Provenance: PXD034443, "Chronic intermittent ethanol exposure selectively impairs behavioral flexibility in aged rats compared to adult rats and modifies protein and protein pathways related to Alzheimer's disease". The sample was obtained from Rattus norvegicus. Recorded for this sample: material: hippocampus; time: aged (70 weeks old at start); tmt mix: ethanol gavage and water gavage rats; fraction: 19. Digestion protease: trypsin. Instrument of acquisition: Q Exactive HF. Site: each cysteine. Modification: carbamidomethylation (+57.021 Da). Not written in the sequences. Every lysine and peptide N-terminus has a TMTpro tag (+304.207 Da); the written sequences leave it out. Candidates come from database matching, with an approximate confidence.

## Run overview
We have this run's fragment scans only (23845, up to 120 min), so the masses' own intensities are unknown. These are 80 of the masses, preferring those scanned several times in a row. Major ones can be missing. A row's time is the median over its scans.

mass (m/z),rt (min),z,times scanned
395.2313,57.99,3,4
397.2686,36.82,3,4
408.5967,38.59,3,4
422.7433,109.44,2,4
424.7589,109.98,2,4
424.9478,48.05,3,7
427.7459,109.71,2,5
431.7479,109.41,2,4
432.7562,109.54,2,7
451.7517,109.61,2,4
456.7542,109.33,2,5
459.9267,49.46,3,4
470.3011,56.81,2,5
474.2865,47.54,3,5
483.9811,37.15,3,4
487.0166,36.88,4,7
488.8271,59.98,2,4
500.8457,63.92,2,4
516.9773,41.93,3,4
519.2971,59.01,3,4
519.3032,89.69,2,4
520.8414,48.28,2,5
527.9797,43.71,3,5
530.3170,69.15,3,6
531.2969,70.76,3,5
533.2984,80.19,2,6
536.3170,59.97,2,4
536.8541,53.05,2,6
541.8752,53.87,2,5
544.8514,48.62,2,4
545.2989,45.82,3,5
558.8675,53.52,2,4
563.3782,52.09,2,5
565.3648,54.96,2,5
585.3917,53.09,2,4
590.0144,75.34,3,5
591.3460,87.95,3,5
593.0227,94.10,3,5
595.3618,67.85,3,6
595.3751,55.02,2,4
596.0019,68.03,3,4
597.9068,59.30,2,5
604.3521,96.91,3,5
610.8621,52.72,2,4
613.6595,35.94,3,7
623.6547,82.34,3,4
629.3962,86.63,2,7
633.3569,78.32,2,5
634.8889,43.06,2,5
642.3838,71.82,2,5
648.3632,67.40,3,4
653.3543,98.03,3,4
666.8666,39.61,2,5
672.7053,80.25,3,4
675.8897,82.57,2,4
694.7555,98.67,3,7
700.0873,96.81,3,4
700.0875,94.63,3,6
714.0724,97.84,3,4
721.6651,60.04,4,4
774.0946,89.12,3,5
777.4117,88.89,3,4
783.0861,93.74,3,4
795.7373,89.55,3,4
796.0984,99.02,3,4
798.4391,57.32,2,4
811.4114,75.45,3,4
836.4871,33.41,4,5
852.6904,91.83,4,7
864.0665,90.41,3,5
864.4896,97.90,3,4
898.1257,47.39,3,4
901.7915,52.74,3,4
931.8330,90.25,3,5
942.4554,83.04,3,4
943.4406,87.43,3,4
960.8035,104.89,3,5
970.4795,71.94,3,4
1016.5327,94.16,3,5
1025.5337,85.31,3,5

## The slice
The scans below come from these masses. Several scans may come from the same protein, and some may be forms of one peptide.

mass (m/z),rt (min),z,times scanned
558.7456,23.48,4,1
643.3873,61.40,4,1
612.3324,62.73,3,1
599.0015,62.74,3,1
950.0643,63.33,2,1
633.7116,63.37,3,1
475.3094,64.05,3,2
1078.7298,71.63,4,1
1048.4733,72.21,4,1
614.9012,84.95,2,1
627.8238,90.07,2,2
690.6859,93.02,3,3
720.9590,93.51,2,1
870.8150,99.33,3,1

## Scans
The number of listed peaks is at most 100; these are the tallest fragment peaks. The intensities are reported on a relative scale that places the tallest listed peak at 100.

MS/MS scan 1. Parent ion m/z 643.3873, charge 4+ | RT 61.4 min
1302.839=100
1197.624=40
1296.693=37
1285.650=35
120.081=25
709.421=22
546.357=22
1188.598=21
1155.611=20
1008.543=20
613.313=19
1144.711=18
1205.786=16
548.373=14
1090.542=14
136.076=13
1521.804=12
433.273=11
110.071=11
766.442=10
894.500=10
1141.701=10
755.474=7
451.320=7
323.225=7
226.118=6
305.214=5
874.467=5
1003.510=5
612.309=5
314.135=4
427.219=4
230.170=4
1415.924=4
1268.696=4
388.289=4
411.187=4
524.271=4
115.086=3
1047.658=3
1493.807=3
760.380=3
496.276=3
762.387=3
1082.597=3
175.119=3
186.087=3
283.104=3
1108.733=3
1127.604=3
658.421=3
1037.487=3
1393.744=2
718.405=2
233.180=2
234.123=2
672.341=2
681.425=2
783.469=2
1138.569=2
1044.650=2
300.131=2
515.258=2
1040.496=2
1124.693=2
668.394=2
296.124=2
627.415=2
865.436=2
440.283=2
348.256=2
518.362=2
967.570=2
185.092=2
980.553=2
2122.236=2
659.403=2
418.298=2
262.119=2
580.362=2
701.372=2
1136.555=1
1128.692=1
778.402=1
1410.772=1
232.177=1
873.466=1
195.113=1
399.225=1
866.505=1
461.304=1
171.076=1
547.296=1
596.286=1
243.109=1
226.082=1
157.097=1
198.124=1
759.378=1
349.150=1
First choice: QIYGQNFIPPKQPK
Match probability: 99%
From: Plasma membrane calcium-transporting ATPase 3 (Atp2b3, Q64568)
Peak assignments:
imm F 120.081
imm Y 136.076
internal GQ 186.087
internal PP 195.113
internal QP-CO 198.124
internal QP 226.118
internal NF-CO 234.123
internal QN 243.109
internal NF 262.119
internal GQN 300.131
intact tag 305.214
internal YGQ 349.150
b1 433.273
y1 451.320
a2 518.362
b2 546.357
y2 548.373
internal PPK 627.415
y3-H2O 658.421
y3-NH3 659.403
a3 681.425
b3 709.421
internal PPKQ 755.474
b4 766.442
a5 866.505
b5 894.500
a6 980.553
b6 1008.543
y4 1108.733
b7 1155.611
y5 1205.786
b8 1268.696
y6 1302.839
y7 1415.924

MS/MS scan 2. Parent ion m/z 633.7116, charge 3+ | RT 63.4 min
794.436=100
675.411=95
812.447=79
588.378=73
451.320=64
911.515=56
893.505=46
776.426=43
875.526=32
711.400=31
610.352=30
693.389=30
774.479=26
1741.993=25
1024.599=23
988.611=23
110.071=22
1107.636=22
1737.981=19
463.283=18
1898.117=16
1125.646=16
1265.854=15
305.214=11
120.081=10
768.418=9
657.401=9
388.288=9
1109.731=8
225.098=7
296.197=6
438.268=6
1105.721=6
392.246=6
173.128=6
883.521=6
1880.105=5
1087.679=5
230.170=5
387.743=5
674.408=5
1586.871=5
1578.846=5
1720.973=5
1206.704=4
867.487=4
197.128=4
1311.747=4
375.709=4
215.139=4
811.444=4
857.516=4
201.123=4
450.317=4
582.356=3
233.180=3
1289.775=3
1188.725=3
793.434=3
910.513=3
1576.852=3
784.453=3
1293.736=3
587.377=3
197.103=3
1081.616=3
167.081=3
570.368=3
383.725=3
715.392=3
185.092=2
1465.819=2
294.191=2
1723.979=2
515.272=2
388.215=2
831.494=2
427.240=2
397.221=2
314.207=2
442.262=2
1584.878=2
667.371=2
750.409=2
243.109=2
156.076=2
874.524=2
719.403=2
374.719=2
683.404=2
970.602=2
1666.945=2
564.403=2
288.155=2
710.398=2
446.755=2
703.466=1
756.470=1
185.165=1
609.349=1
First choice: SAFTTVLTVSHK
Match probability: 99%
From: Dmx-like 2 (Dmxl2, A0A8I5ZMW1)
Peak assignments:
imm H 110.071
imm F 120.081
internal TV-CO 173.128
internal SH-CO 197.103
internal LT-H2O 197.128
internal TV 201.123
internal LT 215.139
internal SH 225.098
internal TVS 288.155
internal TVL-H2O 296.197
intact tag 305.214
internal TVL 314.207
y4++ 387.743
b1 392.246
y5++ 438.268
y1 451.320
b2 463.283
y2-H2O 570.368
a3 582.356
y2 588.378
b3 610.352
y3-H2O 657.401
y3 675.411
a4 683.404
b4-H2O 693.389
b4 711.400
y4-H2O 756.470
y4 774.479
a5 784.453
b5-H2O 794.436
b5 812.447
y5-H2O 857.516
y5 875.526
a6 883.521
b6-H2O 893.505
b6 911.515
y6-H2O 970.602
y6 988.611
b7 1024.599
y7 1087.679
b8-H2O 1107.636
b8 1125.646
y8 1188.725
b9-H2O 1206.704
y9 1289.775
b10-H2O 1293.736
b10 1311.747

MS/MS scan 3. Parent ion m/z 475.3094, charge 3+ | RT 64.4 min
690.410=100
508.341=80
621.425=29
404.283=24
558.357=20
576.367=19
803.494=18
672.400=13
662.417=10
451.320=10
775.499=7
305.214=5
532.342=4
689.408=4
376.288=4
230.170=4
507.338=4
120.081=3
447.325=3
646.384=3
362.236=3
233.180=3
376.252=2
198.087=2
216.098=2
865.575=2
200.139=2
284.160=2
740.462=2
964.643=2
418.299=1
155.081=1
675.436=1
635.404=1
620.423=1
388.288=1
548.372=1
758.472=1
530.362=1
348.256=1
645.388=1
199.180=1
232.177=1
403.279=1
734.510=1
First choice: VATNILGK
Match probability: 99%
From: Neurofascin (Nfasc, P97685)
Peak assignments:
internal TN-H2O 198.087
internal TN 216.098
intact tag 305.214
a1 376.288
b1 404.283
a2 447.325
y1 451.320
y2 508.341
a3 548.372
b3-H2O 558.357
b3 576.367
y3 621.425
a4 662.417
b4-H2O 672.400
b4 690.410
y4 734.510
a5 775.499
b5 803.494

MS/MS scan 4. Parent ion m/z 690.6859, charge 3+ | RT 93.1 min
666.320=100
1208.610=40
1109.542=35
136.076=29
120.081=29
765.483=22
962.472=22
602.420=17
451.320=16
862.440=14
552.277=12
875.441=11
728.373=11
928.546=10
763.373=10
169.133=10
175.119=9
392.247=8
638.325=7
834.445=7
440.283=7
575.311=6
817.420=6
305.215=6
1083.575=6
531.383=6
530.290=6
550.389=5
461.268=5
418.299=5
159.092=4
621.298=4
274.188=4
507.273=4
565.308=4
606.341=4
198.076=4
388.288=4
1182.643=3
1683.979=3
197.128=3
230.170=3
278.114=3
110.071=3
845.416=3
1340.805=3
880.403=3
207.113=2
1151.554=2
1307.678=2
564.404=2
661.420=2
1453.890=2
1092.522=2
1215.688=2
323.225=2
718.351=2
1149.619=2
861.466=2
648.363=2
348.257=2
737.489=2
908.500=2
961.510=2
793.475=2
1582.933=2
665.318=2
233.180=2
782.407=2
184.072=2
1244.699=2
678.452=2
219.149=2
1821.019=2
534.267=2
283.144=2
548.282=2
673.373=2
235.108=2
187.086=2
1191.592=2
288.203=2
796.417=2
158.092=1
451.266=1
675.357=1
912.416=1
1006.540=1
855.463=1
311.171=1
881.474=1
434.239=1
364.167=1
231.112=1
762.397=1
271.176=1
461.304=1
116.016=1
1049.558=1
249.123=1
First choice: SCNPVVFSFYNYLR
Match probability: 99%
From: Dmx-like 2 (Dmxl2, A0A8I5ZMW1)
Peak assignments:
imm F 120.081
imm Y 136.076
y1-NH3 158.092
internal PV-CO 169.133
y1 175.119
internal PV 197.128
internal FS-CO 207.113
internal FS 235.108
y2-NH3 271.176
internal YN 278.114
y2 288.203
intact tag 305.215
internal NPV 311.171
b1 392.247
y3-NH3 434.239
y3 451.266
b2-H2O 534.267
y4-NH3 548.282
b2 552.277
y4 565.308
a3 638.325
b3 666.320
y5 728.373
b4 763.373
a5 834.445
b5-NH3 845.416
b5 862.440
y6 875.441
b6 961.510
y7 962.472
y8-NH3 1092.522
y8 1109.542
y9-NH3 1191.592
y9 1208.610
y10 1307.678

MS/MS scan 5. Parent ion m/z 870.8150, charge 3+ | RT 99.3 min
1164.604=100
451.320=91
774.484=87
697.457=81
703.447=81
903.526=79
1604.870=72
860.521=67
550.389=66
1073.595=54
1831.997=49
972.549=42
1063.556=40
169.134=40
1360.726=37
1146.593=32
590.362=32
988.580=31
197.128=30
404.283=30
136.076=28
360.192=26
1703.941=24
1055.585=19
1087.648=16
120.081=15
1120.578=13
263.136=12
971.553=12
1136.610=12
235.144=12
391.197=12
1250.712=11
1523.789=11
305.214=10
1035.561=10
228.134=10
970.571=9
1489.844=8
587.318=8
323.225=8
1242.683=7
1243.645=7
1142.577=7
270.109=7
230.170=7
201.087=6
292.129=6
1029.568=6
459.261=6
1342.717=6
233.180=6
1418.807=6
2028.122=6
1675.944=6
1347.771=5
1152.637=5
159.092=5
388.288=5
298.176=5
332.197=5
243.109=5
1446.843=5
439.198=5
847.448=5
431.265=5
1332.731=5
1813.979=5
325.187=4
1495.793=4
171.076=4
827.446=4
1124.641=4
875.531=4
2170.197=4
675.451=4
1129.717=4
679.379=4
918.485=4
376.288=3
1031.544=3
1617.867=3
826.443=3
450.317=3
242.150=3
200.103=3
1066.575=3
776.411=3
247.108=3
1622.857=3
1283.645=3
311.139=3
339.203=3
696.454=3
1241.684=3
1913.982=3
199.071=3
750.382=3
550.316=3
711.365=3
First choice: VWLAECTPVYVQYFVK
Match probability: 99%
From: Plasma membrane calcium-transporting ATPase 3 (Atp2b3, Q64568)
Peak assignments:
imm F 120.081
imm Y 136.076
imm W 159.092
internal PV-CO 169.134
internal PV 197.128
internal AE 201.087
internal VQ 228.134
internal QY 292.129
internal TPV 298.176
intact tag 305.214
internal YF 311.139
internal PVY 360.192
a1 376.288
internal YVQ 391.197
b1 404.283
internal QYF 439.198
y1 451.320
internal PVYV 459.261
y2 550.389
internal PVYVQ 587.318
b2 590.362
a3 675.451
y3 697.457
b3 703.447
internal PVYVQY 750.382
b4 774.484
y4 860.521
a5 875.531
b5 903.526
y5-NH3 971.553
y5 988.580
a6 1035.561
b6 1063.556
y6 1087.648
a7 1136.610
b7-H2O 1146.593
b7 1164.604
b8-H2O 1243.645
y7 1250.712
a9 1332.731
b9-H2O 1342.717
b9 1360.726
y9 1446.843
a10 1495.793
b10 1523.789
b11 1622.857
b13 1913.982

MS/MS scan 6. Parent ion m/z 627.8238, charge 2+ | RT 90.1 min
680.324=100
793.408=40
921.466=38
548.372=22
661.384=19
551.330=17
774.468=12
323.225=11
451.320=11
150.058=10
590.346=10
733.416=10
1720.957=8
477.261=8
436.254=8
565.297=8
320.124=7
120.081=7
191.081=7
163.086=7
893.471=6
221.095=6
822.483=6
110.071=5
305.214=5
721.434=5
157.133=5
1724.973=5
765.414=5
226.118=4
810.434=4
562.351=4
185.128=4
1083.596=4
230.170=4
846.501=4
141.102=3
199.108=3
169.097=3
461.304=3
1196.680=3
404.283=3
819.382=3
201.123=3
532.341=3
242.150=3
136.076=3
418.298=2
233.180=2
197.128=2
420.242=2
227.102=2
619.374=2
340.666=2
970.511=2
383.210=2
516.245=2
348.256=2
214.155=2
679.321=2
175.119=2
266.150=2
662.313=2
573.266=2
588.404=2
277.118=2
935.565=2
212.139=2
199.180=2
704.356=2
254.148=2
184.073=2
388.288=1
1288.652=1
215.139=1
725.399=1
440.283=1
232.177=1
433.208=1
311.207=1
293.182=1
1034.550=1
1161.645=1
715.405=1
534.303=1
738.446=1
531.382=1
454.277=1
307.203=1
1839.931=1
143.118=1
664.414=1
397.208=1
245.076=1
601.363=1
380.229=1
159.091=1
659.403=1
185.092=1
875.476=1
First choice: MEDIQLAM
Match probability: 99%
From: Dmx-like 2 (Dmxl2, A0A8I5ZMW1)
Peak assignments:
y1 150.058
y2 221.095
intact tag 305.214
b1 436.254
b2 565.297
b3-H2O 662.313
b3 680.324
a4 765.414
b4 793.408
a5 893.471
b5 921.466
b6 1034.550

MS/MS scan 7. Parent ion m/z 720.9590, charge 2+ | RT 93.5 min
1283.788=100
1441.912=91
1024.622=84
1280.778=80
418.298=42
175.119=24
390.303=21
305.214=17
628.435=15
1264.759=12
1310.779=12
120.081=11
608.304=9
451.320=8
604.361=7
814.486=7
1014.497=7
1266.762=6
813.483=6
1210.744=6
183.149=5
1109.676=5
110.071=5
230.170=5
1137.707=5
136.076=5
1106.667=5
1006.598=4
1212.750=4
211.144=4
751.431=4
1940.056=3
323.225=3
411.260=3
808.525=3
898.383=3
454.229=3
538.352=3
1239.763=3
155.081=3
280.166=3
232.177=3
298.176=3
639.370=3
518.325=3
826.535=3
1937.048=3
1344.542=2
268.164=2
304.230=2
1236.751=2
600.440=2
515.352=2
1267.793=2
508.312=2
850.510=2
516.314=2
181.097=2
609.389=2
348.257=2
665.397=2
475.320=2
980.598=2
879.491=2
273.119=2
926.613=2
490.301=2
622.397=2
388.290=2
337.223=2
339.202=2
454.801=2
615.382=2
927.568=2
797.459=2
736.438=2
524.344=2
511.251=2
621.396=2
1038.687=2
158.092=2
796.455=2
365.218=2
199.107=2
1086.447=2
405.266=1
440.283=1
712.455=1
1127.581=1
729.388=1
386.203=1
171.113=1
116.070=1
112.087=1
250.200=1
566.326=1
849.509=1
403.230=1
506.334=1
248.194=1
First choice: LPLPTVLLDR
Match probability: 99%
From: Dmx-like 2 (Dmxl2, A0A8I5ZMW1)
Peak assignments:
imm R-NH3 112.087
y1-NH3 158.092
y1 175.119
y2-NH3 273.119
intact tag 305.214
y3-NH3 386.203
a1 390.303
y3 403.230
b1 418.298
b2 515.352
y4 516.314
a3 600.440
y5 615.382
b3 628.435
y7-NH3 796.455
b5-H2O 808.525
y7 813.483
b5 826.535
y9-NH3 1006.598
b7 1038.687

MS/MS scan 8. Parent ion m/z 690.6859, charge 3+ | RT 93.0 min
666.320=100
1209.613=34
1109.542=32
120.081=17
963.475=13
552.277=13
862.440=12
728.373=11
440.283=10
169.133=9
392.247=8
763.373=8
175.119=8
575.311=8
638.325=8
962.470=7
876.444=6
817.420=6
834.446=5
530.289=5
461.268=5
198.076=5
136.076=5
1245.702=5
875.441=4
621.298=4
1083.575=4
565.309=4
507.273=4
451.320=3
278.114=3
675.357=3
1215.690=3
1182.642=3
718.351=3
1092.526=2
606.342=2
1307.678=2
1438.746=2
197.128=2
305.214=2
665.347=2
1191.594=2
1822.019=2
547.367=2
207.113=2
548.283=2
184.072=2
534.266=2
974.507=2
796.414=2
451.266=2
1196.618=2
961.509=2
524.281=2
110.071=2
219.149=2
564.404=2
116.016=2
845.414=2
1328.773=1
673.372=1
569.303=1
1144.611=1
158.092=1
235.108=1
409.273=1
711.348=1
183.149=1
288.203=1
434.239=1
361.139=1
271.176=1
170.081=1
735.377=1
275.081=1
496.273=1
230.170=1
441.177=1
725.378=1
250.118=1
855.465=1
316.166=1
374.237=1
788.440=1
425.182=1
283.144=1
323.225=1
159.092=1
The same precursor as scan 4 and at about the same time. The peaks in common include that scan's y2, y3, y4, y5, y6, y7, y8 and y10.
First choice: SCNPVVFSFYNYLR
Match probability: 99%
From: Dmx-like 2 (Dmxl2, A0A8I5ZMW1)
Peak assignments:
imm F 120.081
imm Y 136.076
y1-NH3 158.092
internal PV-CO 169.133
y1 175.119
internal PV 197.128
internal FS-CO 207.113
internal FS 235.108
internal YN-CO 250.118
y2-NH3 271.176
internal CN 275.081
internal YN 278.114
y2 288.203
intact tag 305.214
b1 392.247
internal FYN 425.182
y3-NH3 434.239
internal YNY 441.177
y3 451.266
a2 524.281
b2-H2O 534.266
y4-NH3 548.283
b2 552.277
y4 565.309
a3 638.325
b3 666.320
y5-NH3 711.348
y5 728.373
a4 735.377
b4 763.373
a5 834.446
b5-NH3 845.414
b5 862.440
y6 875.441
b6 961.509
y7 962.470
y8 1109.542
y10 1307.678

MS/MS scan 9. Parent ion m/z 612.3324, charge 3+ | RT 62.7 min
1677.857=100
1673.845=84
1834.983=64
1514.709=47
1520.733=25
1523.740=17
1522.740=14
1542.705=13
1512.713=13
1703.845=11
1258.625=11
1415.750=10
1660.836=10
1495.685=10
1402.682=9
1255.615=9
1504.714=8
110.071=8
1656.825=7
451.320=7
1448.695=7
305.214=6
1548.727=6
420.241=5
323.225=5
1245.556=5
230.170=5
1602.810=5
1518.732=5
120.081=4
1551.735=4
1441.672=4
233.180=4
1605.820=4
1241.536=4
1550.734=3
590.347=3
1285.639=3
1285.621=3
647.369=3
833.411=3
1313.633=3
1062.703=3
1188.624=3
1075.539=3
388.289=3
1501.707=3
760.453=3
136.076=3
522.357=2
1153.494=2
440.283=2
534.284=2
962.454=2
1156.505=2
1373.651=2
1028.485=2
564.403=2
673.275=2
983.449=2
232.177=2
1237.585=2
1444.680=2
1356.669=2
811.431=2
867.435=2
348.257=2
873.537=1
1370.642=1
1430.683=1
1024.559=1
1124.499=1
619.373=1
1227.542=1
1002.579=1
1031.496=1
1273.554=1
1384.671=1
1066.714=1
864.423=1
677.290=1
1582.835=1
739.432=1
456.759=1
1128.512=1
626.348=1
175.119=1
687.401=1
First choice: DNILIECEAK and a sodium ion in place of a proton (+21.982 Da), position not fixed by the fragments
Match probability: 40%
Competing matches: something else, probability 60%
From: Neurofascin (Nfasc, P97685), if the peptide is right
Peak assignments:
intact tag 305.214
b1 420.241
y1 451.320
y2 522.357
b2 534.284
a3 619.373
b3 647.369
b4 760.453
y4 811.431
b5 873.537
y5 962.454
b6 1024.559
y6 1075.539
y7 1188.624
a8 1285.639
b8 1313.633
a9 1356.669
b9 1384.671
y9 1415.750
prec 1834.983

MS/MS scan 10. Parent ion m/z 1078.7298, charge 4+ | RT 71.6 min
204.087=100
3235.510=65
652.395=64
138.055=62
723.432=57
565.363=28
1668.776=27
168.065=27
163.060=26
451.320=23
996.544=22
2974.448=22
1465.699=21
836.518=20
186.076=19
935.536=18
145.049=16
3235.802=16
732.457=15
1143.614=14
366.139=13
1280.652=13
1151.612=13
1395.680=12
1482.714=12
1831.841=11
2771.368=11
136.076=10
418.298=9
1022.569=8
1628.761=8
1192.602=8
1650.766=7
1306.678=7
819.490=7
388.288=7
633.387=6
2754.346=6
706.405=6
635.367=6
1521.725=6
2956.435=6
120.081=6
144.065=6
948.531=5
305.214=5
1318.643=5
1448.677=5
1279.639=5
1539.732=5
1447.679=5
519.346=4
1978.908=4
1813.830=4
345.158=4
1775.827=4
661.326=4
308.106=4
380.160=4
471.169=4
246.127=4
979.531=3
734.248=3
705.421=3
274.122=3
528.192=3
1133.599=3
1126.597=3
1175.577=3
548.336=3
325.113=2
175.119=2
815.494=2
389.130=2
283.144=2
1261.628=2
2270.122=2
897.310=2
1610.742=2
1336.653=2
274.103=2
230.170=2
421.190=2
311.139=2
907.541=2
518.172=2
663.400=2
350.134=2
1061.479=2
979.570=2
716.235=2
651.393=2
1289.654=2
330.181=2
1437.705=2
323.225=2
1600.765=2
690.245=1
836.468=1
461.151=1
First choice: ITN[+1540.5285]VSEEDSGEYFCLASNK
Match probability: 90%
From: Neurofascin (Nfasc, P97685)
Peak assignments:
imm F 120.081
imm Y 136.076
HexNAc fragment 138.055
HexNAc fragment 144.065
HexNAc-2H2O 168.065
HexNAc-H2O 186.076
HexNAc 204.087
internal CL-CO 246.127
internal SGE 274.103
internal CL 274.122
internal YF-CO 283.144
intact tag 305.214
internal FC 308.106
internal YF 311.139
internal CLA 345.158
internal GEY 350.134
HexHexNAc 366.139
internal EDSG 389.130
b1 418.298
internal FCL 421.190
y1 451.320
internal SEED 461.151
internal YFC 471.169
b2 519.346
Hex2HexNAc 528.192
y2-NH3 548.336
y2 565.363
b3 633.387
y3-NH3 635.367
y3 652.395
y4-H2O 705.421
y4-NH3 706.405
y4 723.432
b4 732.457
b5 819.490
y5 836.518
b6 948.531
y6 996.544
y16-NH3++ 1061.479
y7-NH3 1126.597
y7 1143.614
b8-NH3 1175.577
b8 1192.602
b9-H2O 1261.628
b9 1279.639
y8-NH3 1289.654
y8 1306.678
b10-H2O 1318.643
b10 1336.653
a11 1437.705
b11-H2O 1447.679
b11-NH3 1448.677
b11 1465.699
a12 1600.765
b12-H2O 1610.742
b12 1628.761
b13 1775.827
Y0 2771.368
Y1 2974.448

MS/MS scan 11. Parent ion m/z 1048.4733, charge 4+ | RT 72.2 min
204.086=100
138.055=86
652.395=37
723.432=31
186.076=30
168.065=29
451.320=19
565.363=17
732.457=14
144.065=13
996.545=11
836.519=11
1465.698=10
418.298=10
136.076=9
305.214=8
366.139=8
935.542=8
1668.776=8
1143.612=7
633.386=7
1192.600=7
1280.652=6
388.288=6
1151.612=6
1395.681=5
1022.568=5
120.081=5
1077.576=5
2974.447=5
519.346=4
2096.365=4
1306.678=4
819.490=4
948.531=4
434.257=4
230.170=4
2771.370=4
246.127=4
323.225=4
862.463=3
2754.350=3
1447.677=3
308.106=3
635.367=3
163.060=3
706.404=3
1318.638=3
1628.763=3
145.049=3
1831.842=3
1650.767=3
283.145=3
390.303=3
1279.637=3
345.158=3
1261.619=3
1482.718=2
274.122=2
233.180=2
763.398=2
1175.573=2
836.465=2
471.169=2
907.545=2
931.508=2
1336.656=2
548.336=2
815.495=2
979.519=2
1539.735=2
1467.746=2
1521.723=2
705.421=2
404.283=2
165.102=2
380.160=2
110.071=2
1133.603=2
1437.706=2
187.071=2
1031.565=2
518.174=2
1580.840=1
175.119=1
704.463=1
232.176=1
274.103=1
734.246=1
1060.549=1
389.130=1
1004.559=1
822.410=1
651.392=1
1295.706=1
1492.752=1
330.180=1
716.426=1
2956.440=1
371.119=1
First choice: ITN[+1419.5022]VSEEDSGEYFCLASNK
Match probability: 90%
From: Neurofascin (Nfasc, P97685)
Peak assignments:
imm F 120.081
imm Y 136.076
HexNAc fragment 138.055
HexNAc fragment 144.065
HexNAc-2H2O 168.065
HexNAc-H2O 186.076
internal GE 187.071
HexNAc 204.086
internal CL-CO 246.127
internal SGE 274.103
internal CL 274.122
intact tag 305.214
internal FC 308.106
internal CLA 345.158
HexHexNAc 366.139
internal EDSG 389.130
a1 390.303
b1 418.298
y1 451.320
internal YFC 471.169
b2 519.346
y2-NH3 548.336
y2 565.363
b3 633.386
y3-NH3 635.367
y3 652.395
a4 704.463
y4-H2O 705.421
y4-NH3 706.404
y4 723.432
b4 732.457
b5 819.490
y5 836.519
b6-NH3 931.508
b6 948.531
y6-NH3 979.519
y6 996.545
b7-NH3 1060.549
b7 1077.576
y7 1143.612
b8-NH3 1175.573
b8 1192.600
b9-H2O 1261.619
b9 1279.637
y8 1306.678
b10-H2O 1318.638
b10 1336.656
a11 1437.706
b11-H2O 1447.677
b11 1465.698
y10 1492.752
b12 1628.763
Y0 2771.370
Y1 2974.447

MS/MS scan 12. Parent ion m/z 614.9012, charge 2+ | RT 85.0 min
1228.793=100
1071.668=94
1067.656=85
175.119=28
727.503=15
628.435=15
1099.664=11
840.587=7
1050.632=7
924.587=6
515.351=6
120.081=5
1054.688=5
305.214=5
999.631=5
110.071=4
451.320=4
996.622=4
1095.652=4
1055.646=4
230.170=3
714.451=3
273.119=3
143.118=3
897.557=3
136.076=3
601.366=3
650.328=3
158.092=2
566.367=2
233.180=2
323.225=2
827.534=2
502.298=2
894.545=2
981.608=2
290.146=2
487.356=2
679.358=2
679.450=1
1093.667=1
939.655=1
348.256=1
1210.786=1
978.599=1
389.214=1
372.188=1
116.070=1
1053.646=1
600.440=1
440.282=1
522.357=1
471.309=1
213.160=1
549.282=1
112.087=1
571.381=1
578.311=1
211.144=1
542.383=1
First choice: PLLVLVDR
Match probability: 99%
From: Sec1 family domain-containing protein 1 (Scfd1, Q62991)
Peak assignments:
imm R-NH3 112.087
y1-NH3 158.092
y1 175.119
y2-NH3 273.119
y2 290.146
intact tag 305.214
y3-NH3 372.188
y3 389.214
a2 487.356
y4 502.298
b2 515.351
a3 600.440
y5 601.366
b3 628.435
y6 714.451
b4 727.503
y7 827.534
b5 840.587
b6 939.655
b7 1054.688
prec 1228.793

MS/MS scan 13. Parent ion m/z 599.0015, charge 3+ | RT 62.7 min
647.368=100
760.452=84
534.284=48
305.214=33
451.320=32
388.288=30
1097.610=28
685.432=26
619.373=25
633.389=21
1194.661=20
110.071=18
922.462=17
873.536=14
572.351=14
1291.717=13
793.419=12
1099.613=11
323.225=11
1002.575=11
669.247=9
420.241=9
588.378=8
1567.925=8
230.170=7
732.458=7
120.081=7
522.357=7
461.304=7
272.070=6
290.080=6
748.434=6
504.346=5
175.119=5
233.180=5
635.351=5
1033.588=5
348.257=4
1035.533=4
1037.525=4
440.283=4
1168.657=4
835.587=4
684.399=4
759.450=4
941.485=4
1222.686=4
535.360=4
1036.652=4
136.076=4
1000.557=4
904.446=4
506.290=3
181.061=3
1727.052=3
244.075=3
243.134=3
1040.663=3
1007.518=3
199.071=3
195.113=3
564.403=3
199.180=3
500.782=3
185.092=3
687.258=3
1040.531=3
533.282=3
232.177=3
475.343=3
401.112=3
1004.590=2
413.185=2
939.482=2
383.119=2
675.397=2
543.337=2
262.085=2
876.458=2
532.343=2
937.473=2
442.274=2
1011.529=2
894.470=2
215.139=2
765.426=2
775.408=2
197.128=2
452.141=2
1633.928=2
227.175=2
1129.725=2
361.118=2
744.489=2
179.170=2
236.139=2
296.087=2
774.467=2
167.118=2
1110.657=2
First choice: DNILIECE[-18.0106]AK
Match probability: 90%
From: Neurofascin (Nfasc, P97685)
Peak assignments:
internal IL-CO 199.180
internal IE-CO 215.139
internal IL 227.175
internal IE 243.134
internal CE[-18.0106]-CO 244.075
internal EC-CO 262.085
internal CE[-18.0106] 272.070
internal EC 290.080
intact tag 305.214
internal ECE[-18.0106] 401.112
b1 420.241
y1 451.320
y2-H2O 504.346
a2 506.290
y2 522.357
b2 534.284
a3 619.373
y3 633.389
b3 647.368
a4 732.458
b4 760.452
y4-H2O 775.408
y4 793.419
b5 873.536
y5-H2O 904.446
y5 922.462
b6 1002.575

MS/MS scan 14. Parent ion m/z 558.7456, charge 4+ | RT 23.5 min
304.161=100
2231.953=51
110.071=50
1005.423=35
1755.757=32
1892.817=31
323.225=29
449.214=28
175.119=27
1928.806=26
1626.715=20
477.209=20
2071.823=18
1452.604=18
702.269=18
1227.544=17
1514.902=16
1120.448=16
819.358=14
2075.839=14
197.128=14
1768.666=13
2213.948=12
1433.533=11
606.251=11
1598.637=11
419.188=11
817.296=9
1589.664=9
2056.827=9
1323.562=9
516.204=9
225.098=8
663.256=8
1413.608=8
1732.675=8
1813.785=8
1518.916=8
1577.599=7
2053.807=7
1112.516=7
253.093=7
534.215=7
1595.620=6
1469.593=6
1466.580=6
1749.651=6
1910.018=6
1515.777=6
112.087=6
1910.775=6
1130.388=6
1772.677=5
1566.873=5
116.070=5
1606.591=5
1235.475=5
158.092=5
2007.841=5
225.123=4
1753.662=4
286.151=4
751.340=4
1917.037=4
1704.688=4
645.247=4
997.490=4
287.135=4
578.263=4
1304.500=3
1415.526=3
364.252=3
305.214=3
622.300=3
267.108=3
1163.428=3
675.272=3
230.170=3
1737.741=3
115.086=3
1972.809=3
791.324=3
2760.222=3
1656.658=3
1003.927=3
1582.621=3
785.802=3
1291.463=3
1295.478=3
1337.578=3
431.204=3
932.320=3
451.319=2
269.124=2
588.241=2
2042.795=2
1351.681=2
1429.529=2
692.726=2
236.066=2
First choice: Q[-17.0265]LDHESDDADREDDER
Match probability: 70%
Competing matches: something else, probability 30%
From: Dmx-like 2 (Dmxl2, A0A8I5ZMW1), if the peptide is right
Peak assignments:
imm H 110.071
imm R-NH3 112.087
y1-NH3 158.092
y1 175.119
y2-H2O 286.151
y2-NH3 287.135
y2 304.161
intact tag 305.214
y3 419.188
y4-H2O 516.204
y4 534.215
y5-H2O 645.247
y5 663.256
y13-H2O++ 785.802
y6 819.358
b6 997.490
y8 1005.423
b7 1112.516
y9 1120.448
b8 1227.544
y10 1235.475
y11-H2O 1304.500
b10 1413.608
y12-H2O 1433.533
b13 1813.785
b14 1928.806
prec 2231.953

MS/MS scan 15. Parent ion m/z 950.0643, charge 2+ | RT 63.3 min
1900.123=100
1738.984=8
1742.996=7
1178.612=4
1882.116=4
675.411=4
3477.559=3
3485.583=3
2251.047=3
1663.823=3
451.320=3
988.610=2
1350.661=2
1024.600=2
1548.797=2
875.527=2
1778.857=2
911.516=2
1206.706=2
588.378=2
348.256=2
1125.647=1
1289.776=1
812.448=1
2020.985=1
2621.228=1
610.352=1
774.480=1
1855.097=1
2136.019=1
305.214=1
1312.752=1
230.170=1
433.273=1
The same neutral mass as scan 2, at another charge and at about the same time. The peaks in common include scan 2's b8, y1, y2, y3, y4, y5, y6 and y9.
First choice: SAFTTVLTVSHK
Match probability: 90%
From: Dmx-like 2 (Dmxl2, A0A8I5ZMW1)
Peak assignments:
intact tag 305.214
y1 451.320
y2 588.378
b3 610.352
y3 675.411
y4 774.480
b5 812.448
y5 875.527
b6 911.516
y6 988.610
b7 1024.600
b8 1125.647
b9-H2O 1206.706
y9 1289.776

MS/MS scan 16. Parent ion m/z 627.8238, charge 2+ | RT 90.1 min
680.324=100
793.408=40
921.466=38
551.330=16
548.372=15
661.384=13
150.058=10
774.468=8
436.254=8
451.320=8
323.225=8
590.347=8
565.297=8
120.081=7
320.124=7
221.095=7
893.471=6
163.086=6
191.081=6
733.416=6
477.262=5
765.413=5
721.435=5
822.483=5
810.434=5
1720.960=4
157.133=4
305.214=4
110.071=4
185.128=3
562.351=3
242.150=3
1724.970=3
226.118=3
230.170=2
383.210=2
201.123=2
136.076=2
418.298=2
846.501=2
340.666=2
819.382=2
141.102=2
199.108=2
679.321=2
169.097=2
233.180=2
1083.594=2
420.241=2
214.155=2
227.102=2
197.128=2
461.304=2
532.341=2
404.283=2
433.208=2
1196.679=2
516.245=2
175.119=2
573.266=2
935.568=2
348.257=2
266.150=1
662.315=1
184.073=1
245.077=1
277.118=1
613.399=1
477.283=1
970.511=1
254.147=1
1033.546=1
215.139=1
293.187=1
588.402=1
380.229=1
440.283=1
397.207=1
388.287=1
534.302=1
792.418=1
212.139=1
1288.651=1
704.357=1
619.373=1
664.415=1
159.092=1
The same precursor as scan 6 and at about the same time. The peaks in common include scan 6's b1, b2, b3, b4, b5, y1 and y2.
First choice: MEDIQLAM
Match probability: 99%
From: Dmx-like 2 (Dmxl2, A0A8I5ZMW1)
Peak assignments:
y1 150.058
internal LA-CO 157.133
internal LA 185.128
internal IQ-CO 214.155
y2 221.095
internal IQ 242.150
internal ED 245.077
intact tag 305.214
b1 436.254
b2 565.297
b3-H2O 662.315
b3 680.324
a4 765.413
b4 793.408
a5 893.471
b5 921.466

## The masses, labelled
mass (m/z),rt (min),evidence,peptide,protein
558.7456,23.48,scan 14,Q[-17.0265]LDHESDDADREDDER (uncertain),"Dmxl2, if the peptide is right"
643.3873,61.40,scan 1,QIYGQNFIPPKQPK,Atp2b3
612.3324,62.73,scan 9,"DNILIECEAK plus a sodium ion in place of a proton (+21.982 Da), site not determined (only a guess)","Nfasc, if the peptide is right"
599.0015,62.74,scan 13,DNILIECE[-18.0106]AK,Nfasc
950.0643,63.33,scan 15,SAFTTVLTVSHK,Dmxl2
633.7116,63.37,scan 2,SAFTTVLTVSHK,Dmxl2
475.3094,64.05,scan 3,VATNILGK,Nfasc
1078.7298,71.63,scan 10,ITN[+1540.5285]VSEEDSGEYFCLASNK,Nfasc
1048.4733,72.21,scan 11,ITN[+1419.5022]VSEEDSGEYFCLASNK,Nfasc
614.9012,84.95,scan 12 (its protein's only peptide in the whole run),PLLVLVDR,Scfd1 (rests on one peptide)
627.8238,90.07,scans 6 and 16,MEDIQLAM,Dmxl2
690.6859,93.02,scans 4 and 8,SCNPVVFSFYNYLR,Dmxl2
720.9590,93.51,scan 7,LPLPTVLLDR,Dmxl2
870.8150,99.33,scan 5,VWLAECTPVYVQYFVK,Atp2b3

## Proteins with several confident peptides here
- Scans 1 and 5: 2 peptides of Plasma membrane calcium-transporting ATPase 3 (Atp2b3, Q64568). These scans cover residues 83-96 and 401-416 of its 1258 residues.
- Scans 2, 4, 6, 7, 8, 15 and 16: 4 peptides of Dmx-like 2 (Dmxl2, A0A8I5ZMW1). These scans cover residues 484-493, 632-643, 1746-1753 and 1833-1846 of its 3035 residues. Scan 14 may belong here too.
- Scans 3, 10, 11 and 13: 3 peptides of Neurofascin (Nfasc, P97685). These scans cover residues 57-66, 303-321 and 502-509 of its 1240 residues. Scan 9 may belong here too.